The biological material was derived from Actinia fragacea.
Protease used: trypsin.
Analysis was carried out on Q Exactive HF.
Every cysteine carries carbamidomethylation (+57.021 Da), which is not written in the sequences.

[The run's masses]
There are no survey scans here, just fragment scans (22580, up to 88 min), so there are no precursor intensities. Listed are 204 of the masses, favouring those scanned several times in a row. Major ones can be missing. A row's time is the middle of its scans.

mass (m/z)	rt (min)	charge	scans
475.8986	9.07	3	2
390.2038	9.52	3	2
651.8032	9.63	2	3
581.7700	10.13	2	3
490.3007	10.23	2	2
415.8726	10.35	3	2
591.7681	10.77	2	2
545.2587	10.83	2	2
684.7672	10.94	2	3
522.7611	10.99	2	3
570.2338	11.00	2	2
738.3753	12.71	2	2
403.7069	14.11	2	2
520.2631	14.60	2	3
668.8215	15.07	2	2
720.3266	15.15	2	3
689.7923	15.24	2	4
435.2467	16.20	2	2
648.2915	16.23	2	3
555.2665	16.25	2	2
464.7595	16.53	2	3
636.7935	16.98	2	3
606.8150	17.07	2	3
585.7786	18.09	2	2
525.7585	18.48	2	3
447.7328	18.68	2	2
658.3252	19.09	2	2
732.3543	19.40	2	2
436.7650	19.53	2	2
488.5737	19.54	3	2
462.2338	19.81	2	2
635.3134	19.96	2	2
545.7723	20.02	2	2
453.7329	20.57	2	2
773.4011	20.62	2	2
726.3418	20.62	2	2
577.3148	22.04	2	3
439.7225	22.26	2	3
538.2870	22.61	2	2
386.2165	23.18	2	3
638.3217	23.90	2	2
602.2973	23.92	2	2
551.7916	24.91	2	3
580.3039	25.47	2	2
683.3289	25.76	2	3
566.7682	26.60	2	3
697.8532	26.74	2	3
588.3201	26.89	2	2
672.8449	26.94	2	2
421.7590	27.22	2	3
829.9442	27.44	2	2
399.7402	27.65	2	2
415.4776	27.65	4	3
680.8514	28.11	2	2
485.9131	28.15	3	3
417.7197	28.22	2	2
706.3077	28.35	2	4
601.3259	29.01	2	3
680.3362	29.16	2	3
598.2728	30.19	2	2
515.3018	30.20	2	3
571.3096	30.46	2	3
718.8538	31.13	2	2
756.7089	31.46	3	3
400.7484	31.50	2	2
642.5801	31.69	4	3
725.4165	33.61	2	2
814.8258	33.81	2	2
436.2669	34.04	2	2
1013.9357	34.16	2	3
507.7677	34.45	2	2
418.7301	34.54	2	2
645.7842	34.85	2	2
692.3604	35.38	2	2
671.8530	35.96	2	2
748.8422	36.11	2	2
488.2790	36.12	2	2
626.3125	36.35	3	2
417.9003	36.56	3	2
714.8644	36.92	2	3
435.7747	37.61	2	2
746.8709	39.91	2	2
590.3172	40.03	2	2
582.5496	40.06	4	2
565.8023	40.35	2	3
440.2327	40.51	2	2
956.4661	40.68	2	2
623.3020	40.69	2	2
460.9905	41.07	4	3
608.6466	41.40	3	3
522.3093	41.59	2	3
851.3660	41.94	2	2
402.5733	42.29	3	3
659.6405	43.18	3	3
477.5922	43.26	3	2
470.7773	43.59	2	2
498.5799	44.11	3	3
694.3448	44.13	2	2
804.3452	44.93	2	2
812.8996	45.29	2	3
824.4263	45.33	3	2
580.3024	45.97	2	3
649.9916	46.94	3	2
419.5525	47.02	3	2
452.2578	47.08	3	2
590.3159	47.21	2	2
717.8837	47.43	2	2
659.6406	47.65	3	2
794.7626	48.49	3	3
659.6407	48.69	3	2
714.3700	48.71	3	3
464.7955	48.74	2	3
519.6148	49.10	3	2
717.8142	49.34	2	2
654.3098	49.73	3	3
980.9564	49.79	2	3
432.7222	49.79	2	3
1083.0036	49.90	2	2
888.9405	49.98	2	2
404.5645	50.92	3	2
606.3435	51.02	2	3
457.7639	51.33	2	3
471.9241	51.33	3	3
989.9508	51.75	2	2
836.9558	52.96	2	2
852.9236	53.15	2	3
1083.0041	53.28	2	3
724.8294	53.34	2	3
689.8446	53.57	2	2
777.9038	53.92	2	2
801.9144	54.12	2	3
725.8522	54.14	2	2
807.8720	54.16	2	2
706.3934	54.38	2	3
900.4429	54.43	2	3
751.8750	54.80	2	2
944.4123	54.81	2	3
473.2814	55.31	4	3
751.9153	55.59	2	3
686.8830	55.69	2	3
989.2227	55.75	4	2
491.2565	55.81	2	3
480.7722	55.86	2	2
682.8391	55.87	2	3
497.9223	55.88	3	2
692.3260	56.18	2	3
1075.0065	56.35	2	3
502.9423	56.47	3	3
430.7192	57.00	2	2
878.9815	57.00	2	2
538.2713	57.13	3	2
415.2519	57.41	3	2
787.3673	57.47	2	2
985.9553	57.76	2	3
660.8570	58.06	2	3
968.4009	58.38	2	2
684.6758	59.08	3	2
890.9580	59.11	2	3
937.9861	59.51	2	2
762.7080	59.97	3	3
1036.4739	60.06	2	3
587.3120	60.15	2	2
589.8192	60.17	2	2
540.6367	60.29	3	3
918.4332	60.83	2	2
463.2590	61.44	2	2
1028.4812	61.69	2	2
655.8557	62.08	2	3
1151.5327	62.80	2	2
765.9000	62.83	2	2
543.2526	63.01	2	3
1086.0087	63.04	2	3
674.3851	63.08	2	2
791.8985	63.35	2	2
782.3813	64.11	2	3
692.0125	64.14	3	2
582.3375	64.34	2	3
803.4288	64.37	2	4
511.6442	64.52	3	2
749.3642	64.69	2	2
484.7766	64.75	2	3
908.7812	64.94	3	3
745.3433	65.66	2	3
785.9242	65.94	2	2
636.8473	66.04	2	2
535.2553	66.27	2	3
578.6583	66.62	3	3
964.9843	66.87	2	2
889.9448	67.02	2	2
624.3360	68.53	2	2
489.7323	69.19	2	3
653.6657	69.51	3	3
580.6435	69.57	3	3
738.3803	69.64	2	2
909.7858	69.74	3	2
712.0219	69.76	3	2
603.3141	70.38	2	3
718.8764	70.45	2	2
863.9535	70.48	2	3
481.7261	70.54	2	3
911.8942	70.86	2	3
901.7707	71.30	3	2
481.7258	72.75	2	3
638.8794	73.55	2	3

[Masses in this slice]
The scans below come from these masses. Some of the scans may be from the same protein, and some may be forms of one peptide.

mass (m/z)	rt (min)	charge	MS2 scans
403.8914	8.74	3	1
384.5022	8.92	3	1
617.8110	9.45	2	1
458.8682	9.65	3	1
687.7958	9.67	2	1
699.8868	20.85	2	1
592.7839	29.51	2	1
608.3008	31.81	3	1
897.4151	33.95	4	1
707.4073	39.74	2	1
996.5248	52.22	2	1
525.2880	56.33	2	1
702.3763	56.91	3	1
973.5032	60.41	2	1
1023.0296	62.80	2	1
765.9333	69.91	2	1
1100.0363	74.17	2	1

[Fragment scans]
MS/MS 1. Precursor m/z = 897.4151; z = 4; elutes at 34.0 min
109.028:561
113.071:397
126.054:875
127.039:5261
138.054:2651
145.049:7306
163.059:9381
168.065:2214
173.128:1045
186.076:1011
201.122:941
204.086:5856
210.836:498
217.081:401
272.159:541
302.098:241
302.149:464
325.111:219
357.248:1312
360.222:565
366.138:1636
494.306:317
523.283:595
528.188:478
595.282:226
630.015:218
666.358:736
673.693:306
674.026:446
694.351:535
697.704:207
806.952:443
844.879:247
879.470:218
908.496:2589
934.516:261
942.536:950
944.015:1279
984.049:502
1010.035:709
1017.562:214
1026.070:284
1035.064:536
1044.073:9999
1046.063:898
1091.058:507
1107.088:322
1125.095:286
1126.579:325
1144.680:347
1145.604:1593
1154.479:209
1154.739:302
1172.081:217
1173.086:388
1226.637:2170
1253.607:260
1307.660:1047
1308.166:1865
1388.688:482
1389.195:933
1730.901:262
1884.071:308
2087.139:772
Fragment matches: 1044.073 (Y1^2) | 204.086 (HexNAc oxonium) | 138.054 (HexNAc fragment oxonium) | 168.065 (HexNAc-2H2O oxonium) | 1226.637 (Y3^2) | 1308.166 (Y4^2 M+1) | 366.138 (HexHexNAc oxonium) | 1145.604 (Y2^2) | 357.248 (y3) | 1307.660 (Y4^2) | 173.128 (a2) | 186.076 (HexNAc-H2O oxonium) | 942.536 (Y0^2) | 201.122 (b2) | 1389.195 (Y5^2 M+1) | 2087.139 (Y1) | 272.159 (b3) | 1388.688 (Y5^2) | 528.188 (Hex2HexNAc oxonium) | 806.952 (y15^2) | 1144.680 (y10) | 494.306 (y4) | 1884.071 (Y0)
Putative IDs: {"SIAPGTN(HexNAc2Hex8)VSHSIILHPLK": "highly likely"}
Source protein: Translocon-associated protein subunit beta (LOC116306644, A0A6P8IZF9, Actinia tenebrosa)

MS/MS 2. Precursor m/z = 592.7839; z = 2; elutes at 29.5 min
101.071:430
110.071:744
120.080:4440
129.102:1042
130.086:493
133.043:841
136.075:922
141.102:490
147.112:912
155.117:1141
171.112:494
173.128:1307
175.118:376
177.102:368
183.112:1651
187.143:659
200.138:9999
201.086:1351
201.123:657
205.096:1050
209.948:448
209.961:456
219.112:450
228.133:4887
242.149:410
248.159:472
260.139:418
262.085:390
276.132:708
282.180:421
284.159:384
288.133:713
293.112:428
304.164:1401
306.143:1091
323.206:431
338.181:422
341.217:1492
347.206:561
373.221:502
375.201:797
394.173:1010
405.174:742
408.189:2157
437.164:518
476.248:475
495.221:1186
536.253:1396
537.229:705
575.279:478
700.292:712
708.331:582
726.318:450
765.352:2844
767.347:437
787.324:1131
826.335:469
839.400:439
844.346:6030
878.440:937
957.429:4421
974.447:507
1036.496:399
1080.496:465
Fragment matches: 200.138 (a2) | 844.346 (y7) | 228.133 (b2) | 957.429 (y8) | 408.189 (y3) | 341.217 (b3) | 787.324 (y6) | 129.102 (y1-18) | 136.075 (imm(Y)) | 147.112 (y1) | 133.043 (imm(C(cam))) | 700.292 (y5) | 537.229 (y4) | 437.164 (internal GSYE) | 171.112 (internal IG) | 130.086 (y1-17) | 248.159 (y2) | 826.335 (y7-18) | 323.206 (b3-18) | 293.112 (internal YE) | 262.085 (internal CT)
Putative IDs: {"NLIGSYECTK": "almost certain"}
Source protein: Latent-transforming growth factor beta-binding protein 3-like (LOC116295760, A0A6P8HT18, Actinia tenebrosa)

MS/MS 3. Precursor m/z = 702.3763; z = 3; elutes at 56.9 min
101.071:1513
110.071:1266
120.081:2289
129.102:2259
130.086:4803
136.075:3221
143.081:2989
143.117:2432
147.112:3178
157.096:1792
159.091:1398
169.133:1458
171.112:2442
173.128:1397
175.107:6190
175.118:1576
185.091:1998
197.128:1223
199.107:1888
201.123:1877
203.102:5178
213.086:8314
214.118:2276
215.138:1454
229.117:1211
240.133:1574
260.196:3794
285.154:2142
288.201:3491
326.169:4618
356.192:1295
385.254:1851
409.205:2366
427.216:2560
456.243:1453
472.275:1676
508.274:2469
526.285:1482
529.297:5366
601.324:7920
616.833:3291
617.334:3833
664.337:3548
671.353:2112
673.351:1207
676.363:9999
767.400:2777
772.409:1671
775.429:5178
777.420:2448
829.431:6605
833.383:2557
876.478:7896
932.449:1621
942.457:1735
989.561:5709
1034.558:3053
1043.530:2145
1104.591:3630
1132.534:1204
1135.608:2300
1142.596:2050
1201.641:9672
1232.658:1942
Fragment matches: 829.431 (y8) | 288.201 (y2) | 767.400 (b7) | 508.274 (b5-17) | 1043.530 (y10) | 1142.596 (y11) | 201.123 (b2) | 385.254 (y3) | 772.409 (y7) | 175.118 (y1) | 101.071 (imm(Q)) | 456.243 (y9-17^2) | 173.128 (a2)
Putative IDs: {"ISPVQQNPVVDVGAGMQPLR": "highly likely"}
Source protein: Protein DD3-3-like (LOC116291290, A0A6P8HH88, Actinia tenebrosa)

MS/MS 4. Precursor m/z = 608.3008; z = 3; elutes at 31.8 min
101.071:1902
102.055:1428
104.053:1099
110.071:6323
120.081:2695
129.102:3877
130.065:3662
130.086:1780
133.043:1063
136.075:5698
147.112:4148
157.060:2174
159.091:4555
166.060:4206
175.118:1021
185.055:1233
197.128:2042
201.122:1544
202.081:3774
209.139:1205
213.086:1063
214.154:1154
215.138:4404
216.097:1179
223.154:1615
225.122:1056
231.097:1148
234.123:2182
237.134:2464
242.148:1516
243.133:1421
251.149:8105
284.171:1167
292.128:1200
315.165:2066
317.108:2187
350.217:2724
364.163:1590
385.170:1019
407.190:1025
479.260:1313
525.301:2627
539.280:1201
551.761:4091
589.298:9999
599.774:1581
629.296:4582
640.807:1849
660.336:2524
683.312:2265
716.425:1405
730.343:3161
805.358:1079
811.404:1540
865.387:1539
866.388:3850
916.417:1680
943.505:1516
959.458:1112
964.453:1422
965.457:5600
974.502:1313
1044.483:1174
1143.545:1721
Fragment matches: 110.071 (imm(H)) | 629.296 (y6) | 159.091 (imm(W)) | 147.112 (y1) | 129.102 (y1-18) | 202.081 (b2) | 730.343 (y7) | 350.217 (internal LHV) | 317.108 (b3) | 234.123 (y4-18^2) | 101.071 (imm(Q)) | 640.807 (y11^2) | 130.086 (y1-17) | 1143.545 (y10) | 916.417 (y8) | 811.404 (y14^2) | 479.260 (internal DLLH) | 185.055 (b2-17) | 1044.483 (y9) | 284.171 (y2)
Putative IDs: {"SNDLLHVQWTGSNSHK": "almost certain"}
Source protein: Protein DD3-3-like (LOC116291290, A0A6P8HH88, Actinia tenebrosa)

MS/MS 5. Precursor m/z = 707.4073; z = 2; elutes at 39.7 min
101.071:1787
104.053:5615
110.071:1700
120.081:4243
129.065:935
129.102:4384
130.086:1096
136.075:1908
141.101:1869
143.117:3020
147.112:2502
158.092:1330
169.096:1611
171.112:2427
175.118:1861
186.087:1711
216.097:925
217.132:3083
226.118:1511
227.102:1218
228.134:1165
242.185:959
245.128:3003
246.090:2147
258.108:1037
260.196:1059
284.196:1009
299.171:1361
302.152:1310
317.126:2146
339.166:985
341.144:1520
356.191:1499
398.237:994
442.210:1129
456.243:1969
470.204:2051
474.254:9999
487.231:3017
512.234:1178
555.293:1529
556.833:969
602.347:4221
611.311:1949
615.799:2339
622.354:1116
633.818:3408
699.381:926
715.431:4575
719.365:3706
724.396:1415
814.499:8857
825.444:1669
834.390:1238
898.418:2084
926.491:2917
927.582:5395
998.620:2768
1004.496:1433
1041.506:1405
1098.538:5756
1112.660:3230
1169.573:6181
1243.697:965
Fragment matches: 474.254 (y4) | 814.499 (y7) | 104.053 (imm(M)) | 927.582 (y8) | 715.431 (y6) | 129.102 (y1-18) | 602.347 (y5) | 1112.660 (y10) | 143.117 (a2) | 487.231 (b5) | 998.620 (y9) | 147.112 (y1) | 171.112 (b2) | 246.090 (internal MN) | 317.126 (internal MNA) | 470.204 (b5-17) | 456.243 (y4-18) | 186.087 (internal NA) | 299.171 (internal NAI) | 158.092 (internal NA-28) | 302.152 (b3) | 622.354 (y11^2) | 130.086 (y1-17) | 284.196 (internal AIV) | 398.237 (internal NAIV) | 556.833 (y10^2) | 1243.697 (y11) | 242.185 (internal IK) | 699.381 (b7)
Putative IDs: {"GLMNAIVIKPTEK": "almost certain"}
Source protein: Ornithine aminotransferase (LOC116303457, A0A6P8IRH7, Actinia tenebrosa)

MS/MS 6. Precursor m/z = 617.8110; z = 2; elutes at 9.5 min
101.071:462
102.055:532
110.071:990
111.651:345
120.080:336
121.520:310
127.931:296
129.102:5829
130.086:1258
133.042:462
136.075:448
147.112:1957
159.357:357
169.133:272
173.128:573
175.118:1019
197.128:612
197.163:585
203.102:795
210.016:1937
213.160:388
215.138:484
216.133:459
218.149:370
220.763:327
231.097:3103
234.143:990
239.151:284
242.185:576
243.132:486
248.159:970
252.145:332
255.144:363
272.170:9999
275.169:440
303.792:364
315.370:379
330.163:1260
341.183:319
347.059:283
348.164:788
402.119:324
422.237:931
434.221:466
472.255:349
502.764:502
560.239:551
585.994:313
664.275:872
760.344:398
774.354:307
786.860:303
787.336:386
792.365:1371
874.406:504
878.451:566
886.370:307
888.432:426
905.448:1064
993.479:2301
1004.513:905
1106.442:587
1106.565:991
Fragment matches: 129.102 (y1-18) | 231.097 (b2) | 147.112 (y1) | 792.365 (y7) | 330.163 (b3) | 130.086 (y1-17) | 905.448 (y8) | 248.159 (y2) | 1004.513 (y9) | 664.275 (y6) | 203.102 (a2) | 102.055 (imm(E)) | 502.764 (y9^2) | 434.221 (y4) | 888.432 (y8-17) | 774.354 (y7-18)
Putative IDs: {"TEVIKDDGETK": "almost certain"}
Source protein: Microtubule-associated protein futsch-like isoform X1 (LOC116292168, A0A6P8HHH8, Actinia tenebrosa)

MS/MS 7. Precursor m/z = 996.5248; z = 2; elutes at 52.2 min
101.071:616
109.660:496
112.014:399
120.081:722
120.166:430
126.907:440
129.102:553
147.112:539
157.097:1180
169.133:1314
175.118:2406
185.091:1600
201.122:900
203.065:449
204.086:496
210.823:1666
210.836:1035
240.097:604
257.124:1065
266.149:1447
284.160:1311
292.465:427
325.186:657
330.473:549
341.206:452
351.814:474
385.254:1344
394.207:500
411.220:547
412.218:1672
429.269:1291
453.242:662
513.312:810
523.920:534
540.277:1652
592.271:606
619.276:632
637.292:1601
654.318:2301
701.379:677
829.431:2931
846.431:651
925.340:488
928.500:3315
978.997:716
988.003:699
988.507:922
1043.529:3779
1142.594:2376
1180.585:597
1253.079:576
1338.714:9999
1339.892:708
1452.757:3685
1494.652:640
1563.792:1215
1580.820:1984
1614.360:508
Relative to scan 3, the neutral mass is about 113.07 Da lighter. Recurring here: scan 3's y1, y3, y8, y10 and y11. Shifted by that mass: scan 3's b7 to 654.318 (b6 here).
Fragment matches: 1338.714 (y13) | 1043.529 (y10) | 1452.757 (y14) | 928.500 (y9) | 829.431 (y8) | 175.118 (y1) | 1142.594 (y11) | 654.318 (b6) | 1580.820 (y15) | 412.218 (b4) | 540.277 (b5) | 637.292 (b6-17) | 185.091 (b2) | 266.149 (b3-18) | 385.254 (y3) | 284.160 (b3) | 1563.792 (y15-17) | 157.097 (a2) | 257.124 (internal QQ) | 988.507 (precursor-17^2 M+1) | 513.312 (y4) | 988.003 (precursor-17^2) | 701.379 (y6) | 453.242 (internal PVQQ) | 325.186 (internal PVQ) | 846.431 (y16-17^2) | 101.071 (imm(Q)) | 411.220 (internal PVVD) | 394.207 (b4-18)
Putative IDs: {"SPVQQNPVVDVGAGMQPLR": "almost certain"}
Source protein: Protein DD3-3-like (LOC116291290, A0A6P8HH88, Actinia tenebrosa)

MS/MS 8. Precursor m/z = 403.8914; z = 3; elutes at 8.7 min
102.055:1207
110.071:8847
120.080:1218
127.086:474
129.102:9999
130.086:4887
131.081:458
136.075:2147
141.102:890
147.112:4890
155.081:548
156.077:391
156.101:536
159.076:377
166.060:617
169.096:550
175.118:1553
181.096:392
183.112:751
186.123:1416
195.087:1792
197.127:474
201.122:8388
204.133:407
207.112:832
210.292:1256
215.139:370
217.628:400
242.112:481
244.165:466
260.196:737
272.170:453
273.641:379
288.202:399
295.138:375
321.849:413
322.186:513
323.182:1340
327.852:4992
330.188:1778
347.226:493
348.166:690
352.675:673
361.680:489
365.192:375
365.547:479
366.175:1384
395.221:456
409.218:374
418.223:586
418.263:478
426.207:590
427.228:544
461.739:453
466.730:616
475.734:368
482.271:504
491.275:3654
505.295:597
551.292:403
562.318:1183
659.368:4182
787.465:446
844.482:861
Fragment matches: 129.102 (y1-18) | 110.071 (imm(H)) | 201.122 (a2) | 327.852 (y10^3) | 147.112 (y1) | 130.086 (y1-17) | 659.368 (y7) | 491.275 (y10^2) | 195.087 (internal HG) | 330.188 (y7^2) | 186.123 (internal GK) | 366.175 (b3) | 323.182 (internal HGK) | 562.318 (y6) | 844.482 (y9) | 260.196 (y2) | 348.166 (b3-18) | 466.730 (b10-18^2) | 505.295 (y5) | 155.081 (internal PG) | 482.271 (y10-18^2) | 347.226 (y3) | 242.112 (internal PGS) | 365.547 (y11^3) | 418.263 (y4) | 127.086 (internal PG-28) | 131.081 (internal SA-28) | 787.465 (y8) | 551.292 (b5) | 159.076 (internal SA) | 475.734 (b10^2)
Putative IDs: {"DIHGKPGSASLK": "almost certain"}
Source protein: Microtubule-associated protein futsch-like isoform X1 (LOC116292168, A0A6P8HHH8, Actinia tenebrosa)

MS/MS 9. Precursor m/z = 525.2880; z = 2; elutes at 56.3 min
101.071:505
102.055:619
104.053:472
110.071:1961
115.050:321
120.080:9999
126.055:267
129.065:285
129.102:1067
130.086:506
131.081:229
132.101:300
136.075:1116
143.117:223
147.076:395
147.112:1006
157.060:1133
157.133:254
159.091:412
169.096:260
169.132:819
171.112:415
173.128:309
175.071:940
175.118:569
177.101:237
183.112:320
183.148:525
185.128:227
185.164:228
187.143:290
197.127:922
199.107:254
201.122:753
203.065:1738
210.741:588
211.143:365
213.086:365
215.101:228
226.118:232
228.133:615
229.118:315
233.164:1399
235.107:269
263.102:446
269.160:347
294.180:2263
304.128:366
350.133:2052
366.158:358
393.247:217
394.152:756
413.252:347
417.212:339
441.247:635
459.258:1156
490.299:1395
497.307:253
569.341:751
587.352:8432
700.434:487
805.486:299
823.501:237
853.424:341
Fragment matches: 120.080 (imm(F)) | 587.352 (y5) | 294.180 (y2) | 350.133 (b3) | 203.065 (b2) | 490.299 (y4) | 129.102 (y1-18) | 147.112 (y1) | 175.071 (a2) | 197.127 (internal PV) | 169.132 (internal PV-28) | 441.247 (internal PPVF) | 183.148 (internal IP-28) | 130.086 (y1-17) | 700.434 (y6) | 263.102 (internal DF) | 211.143 (internal IP) | 235.107 (internal DF-28) | 393.247 (y3)
Putative IDs: {"SDFIPPVFK": "almost certain"}
Source protein: WASH complex subunit 5-like (LOC116289311, A0A6P8HA80, Actinia tenebrosa)

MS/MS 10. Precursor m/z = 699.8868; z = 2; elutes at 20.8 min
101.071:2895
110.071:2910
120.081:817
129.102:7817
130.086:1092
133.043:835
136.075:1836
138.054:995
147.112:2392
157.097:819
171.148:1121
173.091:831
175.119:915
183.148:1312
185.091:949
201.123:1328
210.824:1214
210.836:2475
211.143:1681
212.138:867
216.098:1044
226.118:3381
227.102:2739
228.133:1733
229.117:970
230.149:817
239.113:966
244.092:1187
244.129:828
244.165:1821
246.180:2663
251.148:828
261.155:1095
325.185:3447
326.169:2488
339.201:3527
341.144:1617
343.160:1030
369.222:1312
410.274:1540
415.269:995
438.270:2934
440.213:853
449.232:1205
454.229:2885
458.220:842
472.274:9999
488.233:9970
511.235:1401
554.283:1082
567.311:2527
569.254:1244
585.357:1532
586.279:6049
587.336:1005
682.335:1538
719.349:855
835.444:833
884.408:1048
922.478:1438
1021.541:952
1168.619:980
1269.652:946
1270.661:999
Fragment matches: 129.102 (y1-18) | 325.185 (y6^2) | 147.112 (y1) | 922.478 (y9) | 449.232 (y4) | 261.155 (y2) | 130.086 (y1-17) | 1270.661 (y12 M+1) | 1168.619 (y11) | 1021.541 (y10) | 1269.652 (y12) | 212.138 (b2-18) | 835.444 (y8) | 244.129 (y2-17) | 120.081 (imm(F)) | 230.149 (b2)
Putative IDs: {"KTFVSSVTVTSNK isolated at M+1": "highly likely"}
Source protein: Uncharacterized protein LOC116303040 (LOC116303040, A0A6P8INE8, Actinia tenebrosa)

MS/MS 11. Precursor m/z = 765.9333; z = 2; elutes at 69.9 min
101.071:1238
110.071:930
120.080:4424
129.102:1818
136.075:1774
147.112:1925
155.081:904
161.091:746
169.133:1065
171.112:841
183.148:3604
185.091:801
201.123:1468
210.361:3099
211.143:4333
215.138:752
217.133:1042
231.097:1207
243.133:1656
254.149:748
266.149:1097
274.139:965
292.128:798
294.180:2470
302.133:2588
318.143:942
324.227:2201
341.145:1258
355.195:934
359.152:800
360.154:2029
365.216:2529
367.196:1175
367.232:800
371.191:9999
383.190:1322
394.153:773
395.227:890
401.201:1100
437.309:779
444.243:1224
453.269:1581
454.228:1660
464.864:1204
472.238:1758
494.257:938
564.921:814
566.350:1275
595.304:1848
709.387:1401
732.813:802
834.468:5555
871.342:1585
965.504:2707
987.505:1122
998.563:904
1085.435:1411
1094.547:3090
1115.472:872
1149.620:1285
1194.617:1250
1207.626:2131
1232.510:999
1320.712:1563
Fragment matches: 834.468 (y8) | 211.143 (b2) | 183.148 (a2) | 1094.547 (y10) | 965.504 (y9) | 324.227 (b3) | 1207.626 (y11) | 147.112 (y1) | 129.102 (y1-18) | 136.075 (imm(Y)) | 453.269 (internal PLIE) | 1320.712 (y12) | 709.387 (y13^2) | 566.350 (b5) | 367.196 (y3) | 355.195 (internal PGVT) | 437.309 (b4) | 254.149 (internal PGV)
Putative IDs: {"IPLIEMPGVTIGYK": "almost certain"}
Source protein: AP-5 complex subunit mu-1 (LOC116302816, A0A6P8IM35, Actinia tenebrosa)

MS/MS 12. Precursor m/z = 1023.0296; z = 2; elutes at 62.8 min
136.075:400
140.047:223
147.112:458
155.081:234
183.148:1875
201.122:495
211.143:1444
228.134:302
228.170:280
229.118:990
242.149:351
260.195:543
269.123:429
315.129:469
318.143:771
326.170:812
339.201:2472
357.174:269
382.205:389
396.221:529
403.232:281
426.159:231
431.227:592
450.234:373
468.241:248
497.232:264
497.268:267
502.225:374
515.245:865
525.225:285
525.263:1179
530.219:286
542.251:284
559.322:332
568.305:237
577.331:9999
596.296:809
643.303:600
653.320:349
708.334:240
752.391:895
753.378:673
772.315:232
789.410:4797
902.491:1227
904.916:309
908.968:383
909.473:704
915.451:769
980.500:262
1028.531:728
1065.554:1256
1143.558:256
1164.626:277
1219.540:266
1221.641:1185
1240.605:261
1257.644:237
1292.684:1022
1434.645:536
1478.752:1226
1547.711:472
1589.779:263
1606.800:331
Fragment matches: 577.331 (y5) | 789.410 (y7) | 339.201 (internal PIQ) | 183.148 (internal PI-28) | 211.143 (internal PI) | 1065.554 (y9) | 902.491 (y8) | 1478.752 (y14) | 1221.641 (y11) | 525.263 (internal PIQGE) | 1292.684 (y12) | 229.118 (b2) | 326.170 (b3) | 596.296 (internal PIQGEA) | 318.143 (internal PGY) | 909.473 (y17^2 M+1) | 753.378 (b7) | 643.303 (internal PDPGYL) | 431.227 (internal PGYL) | 260.195 (y2) | 396.221 (internal PIQG) | 201.122 (a2) | 315.129 (internal QGE) | 147.112 (y1) | 136.075 (imm(Y)) | 908.968 (y17^2) | 242.149 (internal IQ) | 1606.800 (y15) | 228.134 (internal AGV) | 530.219 (internal PDPGY) | 1164.626 (y10) | 357.174 (internal EAGV) | 1589.779 (y15-17) | 980.500 (b10) | 1143.558 (b11) | 468.241 (internal EPIQ) | 155.081 (internal PG)
Putative IDs: {"VEPIQGEAGVYIPDPGYLK": "almost certain"}
Source protein: Ornithine aminotransferase (LOC116303457, A0A6P8IRH7, Actinia tenebrosa)

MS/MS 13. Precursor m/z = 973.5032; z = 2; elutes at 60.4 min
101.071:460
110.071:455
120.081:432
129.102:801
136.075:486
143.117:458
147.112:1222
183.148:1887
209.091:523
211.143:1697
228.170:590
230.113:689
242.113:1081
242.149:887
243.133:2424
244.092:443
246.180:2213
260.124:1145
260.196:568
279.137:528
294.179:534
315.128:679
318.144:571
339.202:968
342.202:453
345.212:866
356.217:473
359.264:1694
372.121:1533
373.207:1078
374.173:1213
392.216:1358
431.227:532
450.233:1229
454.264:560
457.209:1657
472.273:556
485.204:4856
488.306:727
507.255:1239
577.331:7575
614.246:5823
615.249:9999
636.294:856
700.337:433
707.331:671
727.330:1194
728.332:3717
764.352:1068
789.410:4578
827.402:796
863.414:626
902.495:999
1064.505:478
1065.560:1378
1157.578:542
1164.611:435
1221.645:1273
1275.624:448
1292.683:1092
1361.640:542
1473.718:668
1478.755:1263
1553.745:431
Against scan 12, the neutral mass is about 99.05 Da lighter. Shared peaks include scan 12's y2, y5, y7, y8, y9, y11, y12 and y14.
Fragment matches: 577.331 (y5) | 789.410 (y7) | 1065.560 (y9) | 1221.645 (y11) | 1478.755 (y14) | 507.255 (b5-18) | 450.233 (b4-18) | 147.112 (y1) | 1292.683 (y12) | 764.352 (b8-18) | 902.495 (y8) | 339.202 (internal PIQ) | 636.294 (b6-18) | 129.102 (y1-18) | 315.128 (internal QGE) | 707.331 (b7-18) | 863.414 (b9-18) | 318.144 (internal PGY) | 260.196 (y2) | 1157.578 (b11) | 431.227 (internal PGYL) | 209.091 (b2-18) | 136.075 (imm(Y)) | 101.071 (imm(Q))
Putative IDs: {"EPIQGEAGVYIPDPGYLK": "almost certain"}
Source protein: Ornithine aminotransferase (LOC116303457, A0A6P8IRH7, Actinia tenebrosa)

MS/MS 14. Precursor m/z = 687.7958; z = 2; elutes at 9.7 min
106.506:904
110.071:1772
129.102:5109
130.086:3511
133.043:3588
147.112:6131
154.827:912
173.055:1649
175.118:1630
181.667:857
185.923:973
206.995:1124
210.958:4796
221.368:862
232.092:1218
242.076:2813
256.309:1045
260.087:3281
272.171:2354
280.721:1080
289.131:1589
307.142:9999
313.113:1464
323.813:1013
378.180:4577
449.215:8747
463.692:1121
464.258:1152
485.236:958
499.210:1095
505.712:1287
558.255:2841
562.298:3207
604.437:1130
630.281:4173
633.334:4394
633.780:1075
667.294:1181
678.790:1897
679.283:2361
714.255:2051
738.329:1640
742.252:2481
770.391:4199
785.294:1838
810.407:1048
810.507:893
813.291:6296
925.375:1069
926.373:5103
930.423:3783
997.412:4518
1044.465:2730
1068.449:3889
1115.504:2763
Fragment matches: 307.142 (y2) | 449.215 (y4) | 813.291 (b8) | 147.112 (y1) | 129.102 (y1-18) | 926.373 (b9) | 378.180 (y3) | 997.412 (b10) | 633.334 (y6) | 770.391 (y7) | 630.281 (y12^2) | 1068.449 (b11) | 930.423 (y8) | 133.043 (imm(C(cam))) | 130.086 (y1-17) | 260.087 (b3) | 562.298 (y5) | 558.255 (y10^2) | 242.076 (b3-18) | 1115.504 (y10) | 1044.465 (y9) | 742.252 (b7) | 679.283 (precursor-17^2) | 714.255 (a7) | 678.790 (precursor-18^2) | 785.294 (a8) | 110.071 (imm(H)) | 173.055 (b2) | 289.131 (y2-18) | 313.113 (b4-18) | 232.092 (a3) | 463.692 (b9^2) | 499.210 (b10^2)
Putative IDs: {"DGSANCHAIAACK": "almost certain"}
Source protein: Latent-transforming growth factor beta-binding protein 3-like (LOC116295760, A0A6P8HT18, Actinia tenebrosa)

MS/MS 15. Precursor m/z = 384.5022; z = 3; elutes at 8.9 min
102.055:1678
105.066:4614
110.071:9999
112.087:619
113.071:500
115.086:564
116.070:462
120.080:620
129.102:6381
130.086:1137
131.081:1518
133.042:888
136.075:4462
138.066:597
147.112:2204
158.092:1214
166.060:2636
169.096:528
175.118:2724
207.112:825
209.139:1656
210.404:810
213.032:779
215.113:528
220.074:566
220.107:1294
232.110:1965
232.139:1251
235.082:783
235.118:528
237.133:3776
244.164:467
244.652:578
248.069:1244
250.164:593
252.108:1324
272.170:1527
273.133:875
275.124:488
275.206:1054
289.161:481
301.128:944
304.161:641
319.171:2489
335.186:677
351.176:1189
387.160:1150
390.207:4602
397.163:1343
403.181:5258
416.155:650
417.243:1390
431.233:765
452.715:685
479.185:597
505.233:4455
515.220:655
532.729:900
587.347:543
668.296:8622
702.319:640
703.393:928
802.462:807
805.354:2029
Fragment matches: 110.071 (imm(H)) | 668.296 (y6) | 403.181 (y7^2) | 390.207 (y4) | 136.075 (imm(Y)) | 505.233 (y5) | 237.133 (internal VH) | 175.118 (y1) | 319.171 (y3) | 805.354 (y7) | 209.139 (internal VH-28) | 397.163 (internal CVH) | 232.139 (y2) | 248.069 (b2) | 158.092 (y1-17) | 301.128 (internal HY) | 532.729 (y9^2) | 133.042 (imm(C(cam))) | 273.133 (internal HY-28) | 452.715 (y8^2) | 515.220 (internal VHYD) | 416.155 (internal HYD) | 112.087 (imm(R-17)) | 220.074 (a2) | 215.113 (y2-17)
Putative IDs: {"SCVHYDASGR": "almost certain"}
Source protein: THO complex subunit 4-like (LOC116299518, A0A6P8I7P6, Actinia tenebrosa)

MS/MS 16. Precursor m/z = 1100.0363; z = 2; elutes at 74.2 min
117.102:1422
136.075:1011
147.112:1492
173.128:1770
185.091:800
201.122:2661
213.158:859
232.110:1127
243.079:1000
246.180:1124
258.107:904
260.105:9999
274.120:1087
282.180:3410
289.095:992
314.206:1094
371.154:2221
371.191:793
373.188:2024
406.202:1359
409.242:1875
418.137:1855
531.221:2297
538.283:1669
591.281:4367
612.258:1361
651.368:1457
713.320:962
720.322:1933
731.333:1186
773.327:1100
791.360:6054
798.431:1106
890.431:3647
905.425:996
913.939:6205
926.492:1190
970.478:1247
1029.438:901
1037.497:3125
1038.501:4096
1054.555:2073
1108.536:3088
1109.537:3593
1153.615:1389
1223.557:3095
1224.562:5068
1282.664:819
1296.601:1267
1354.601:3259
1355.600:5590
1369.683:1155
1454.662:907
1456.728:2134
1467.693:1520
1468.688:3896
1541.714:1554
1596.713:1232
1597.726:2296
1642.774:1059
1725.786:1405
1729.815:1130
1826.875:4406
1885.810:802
Fragment matches: 260.105 (b2) | 913.939 (y16^2) | 1826.875 (y16) | 371.154 (internal PSGE) | 1456.728 (y12) | 1054.555 (y8) | 373.188 (b3) | 409.242 (y3) | 538.283 (y4) | 147.112 (y1) | 651.368 (y5) | 1153.615 (y9) | 970.478 (y17^2) | 926.492 (y7) | 1369.683 (y11) | 1729.815 (y15) | 232.110 (a2) | 246.180 (y2) | 798.431 (y6) | 1642.774 (y14) | 136.075 (imm(Y)) | 905.425 (y16-17^2) | 1282.664 (y10)
Putative IDs: {"VCLPSGESSEVQQFLEYVK": "almost certain"}
Source protein: non-specific serine/threonine protein kinase (LOC116294153, A0A6P8HY11, Actinia tenebrosa)

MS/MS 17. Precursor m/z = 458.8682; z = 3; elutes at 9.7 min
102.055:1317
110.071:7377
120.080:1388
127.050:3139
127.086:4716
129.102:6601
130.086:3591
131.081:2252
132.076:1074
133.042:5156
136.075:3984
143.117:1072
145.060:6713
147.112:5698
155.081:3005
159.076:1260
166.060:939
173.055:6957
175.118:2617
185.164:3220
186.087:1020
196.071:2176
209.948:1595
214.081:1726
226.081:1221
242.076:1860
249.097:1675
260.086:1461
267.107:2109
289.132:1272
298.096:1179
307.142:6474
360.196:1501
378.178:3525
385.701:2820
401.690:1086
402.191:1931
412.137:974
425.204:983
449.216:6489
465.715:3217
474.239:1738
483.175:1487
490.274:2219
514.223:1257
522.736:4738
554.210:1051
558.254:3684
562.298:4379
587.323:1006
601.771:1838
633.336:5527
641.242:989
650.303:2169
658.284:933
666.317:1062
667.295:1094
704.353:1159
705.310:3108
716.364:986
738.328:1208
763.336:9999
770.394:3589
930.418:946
The same neutral mass as scan 14, at another charge and at about the same time. The peaks in common include that scan's y2, y3, y4, y5, y6, y7, y8 and y10^2.
Fragment matches: 110.071 (imm(H)) | 173.055 (b2) | 145.060 (a2) | 129.102 (y1-18) | 449.216 (y4) | 307.142 (y2) | 147.112 (y1) | 633.336 (y6) | 133.042 (imm(C(cam))) | 522.736 (y9^2) | 562.298 (y5) | 558.254 (y10^2) | 130.086 (y1-17) | 770.394 (y7) | 378.178 (y3) | 465.715 (y8^2) | 385.701 (y7^2) | 131.081 (internal SA-28) | 242.076 (b3-18) | 601.771 (y11^2) | 483.175 (internal ANCH) | 260.086 (b3) | 289.132 (y2-18) | 159.076 (internal SA) | 514.223 (y9-17^2) | 298.096 (internal CH) | 186.087 (internal AN) | 412.137 (internal NCH) | 930.418 (y8)
Putative IDs: {"DGSANCHAIAACK": "almost certain"}
Source protein: Latent-transforming growth factor beta-binding protein 3-like (LOC116295760, A0A6P8HT18, Actinia tenebrosa)

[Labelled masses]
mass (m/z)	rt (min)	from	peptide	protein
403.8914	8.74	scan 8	DIHGKPGSASLK	Microtubule-associated protein futsch-like isoform X1 (A0A6P8HHH8)
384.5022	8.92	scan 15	SCVHYDASGR	THO complex subunit 4-like (A0A6P8I7P6)
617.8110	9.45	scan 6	TEVIKDDGETK	Microtubule-associated protein futsch-like isoform X1 (A0A6P8HHH8)
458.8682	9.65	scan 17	DGSANCHAIAACK	Latent-transforming growth factor beta-binding protein 3-like (A0A6P8HT18)
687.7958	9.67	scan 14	DGSANCHAIAACK	Latent-transforming growth factor beta-binding protein 3-like (A0A6P8HT18)
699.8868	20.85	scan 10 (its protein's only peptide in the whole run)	KTFVSSVTVTSNK isolated at M+1	Uncharacterized protein LOC116303040 (A0A6P8INE8) (rests on one peptide)
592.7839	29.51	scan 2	NLIGSYECTK	Latent-transforming growth factor beta-binding protein 3-like (A0A6P8HT18)
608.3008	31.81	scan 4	SNDLLHVQWTGSNSHK	Protein DD3-3-like (A0A6P8HH88)
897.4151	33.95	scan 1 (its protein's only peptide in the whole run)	SIAPGTN(HexNAc2Hex8)VSHSIILHPLK	Translocon-associated protein subunit beta (A0A6P8IZF9) (rests on one peptide)
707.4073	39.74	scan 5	GLMNAIVIKPTEK	Ornithine aminotransferase (A0A6P8IRH7)
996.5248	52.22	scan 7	SPVQQNPVVDVGAGMQPLR	Protein DD3-3-like (A0A6P8HH88)
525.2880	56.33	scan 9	SDFIPPVFK	WASH complex subunit 5-like (A0A6P8HA80)
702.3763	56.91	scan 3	ISPVQQNPVVDVGAGMQPLR	Protein DD3-3-like (A0A6P8HH88)
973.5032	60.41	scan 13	EPIQGEAGVYIPDPGYLK	Ornithine aminotransferase (A0A6P8IRH7)
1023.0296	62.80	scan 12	VEPIQGEAGVYIPDPGYLK	Ornithine aminotransferase (A0A6P8IRH7)
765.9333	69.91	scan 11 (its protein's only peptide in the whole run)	IPLIEMPGVTIGYK	AP-5 complex subunit mu-1 (A0A6P8IM35) (rests on one peptide)
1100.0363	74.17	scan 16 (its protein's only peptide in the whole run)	VCLPSGESSEVQQFLEYVK	non-specific serine/threonine protein kinase (A0A6P8HY11) (rests on one peptide)

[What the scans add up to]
- Scans 2, 14 and 17: 2 peptides of Latent-transforming growth factor beta-binding protein 3-like (LOC116295760, A0A6P8HT18, Actinia tenebrosa). These scans cover residues 97-109 and 153-162 of its 175 residues.
- Scans 3, 4 and 7: 3 peptides of Protein DD3-3-like (LOC116291290, A0A6P8HH88, Actinia tenebrosa). These scans cover residues 406-425 and 492-507 of its 649 residues.
- Scans 5, 12 and 13: 3 peptides of Ornithine aminotransferase (LOC116303457, A0A6P8IRH7, Actinia tenebrosa). These scans cover residues 222-240 and 368-380 of its 433 residues.
- Scans 6 and 8: 2 peptides of Microtubule-associated protein futsch-like isoform X1 (LOC116292168, A0A6P8HHH8, Actinia tenebrosa). These scans cover residues 1298-1309 and 1398-1408 of its 1438 residues.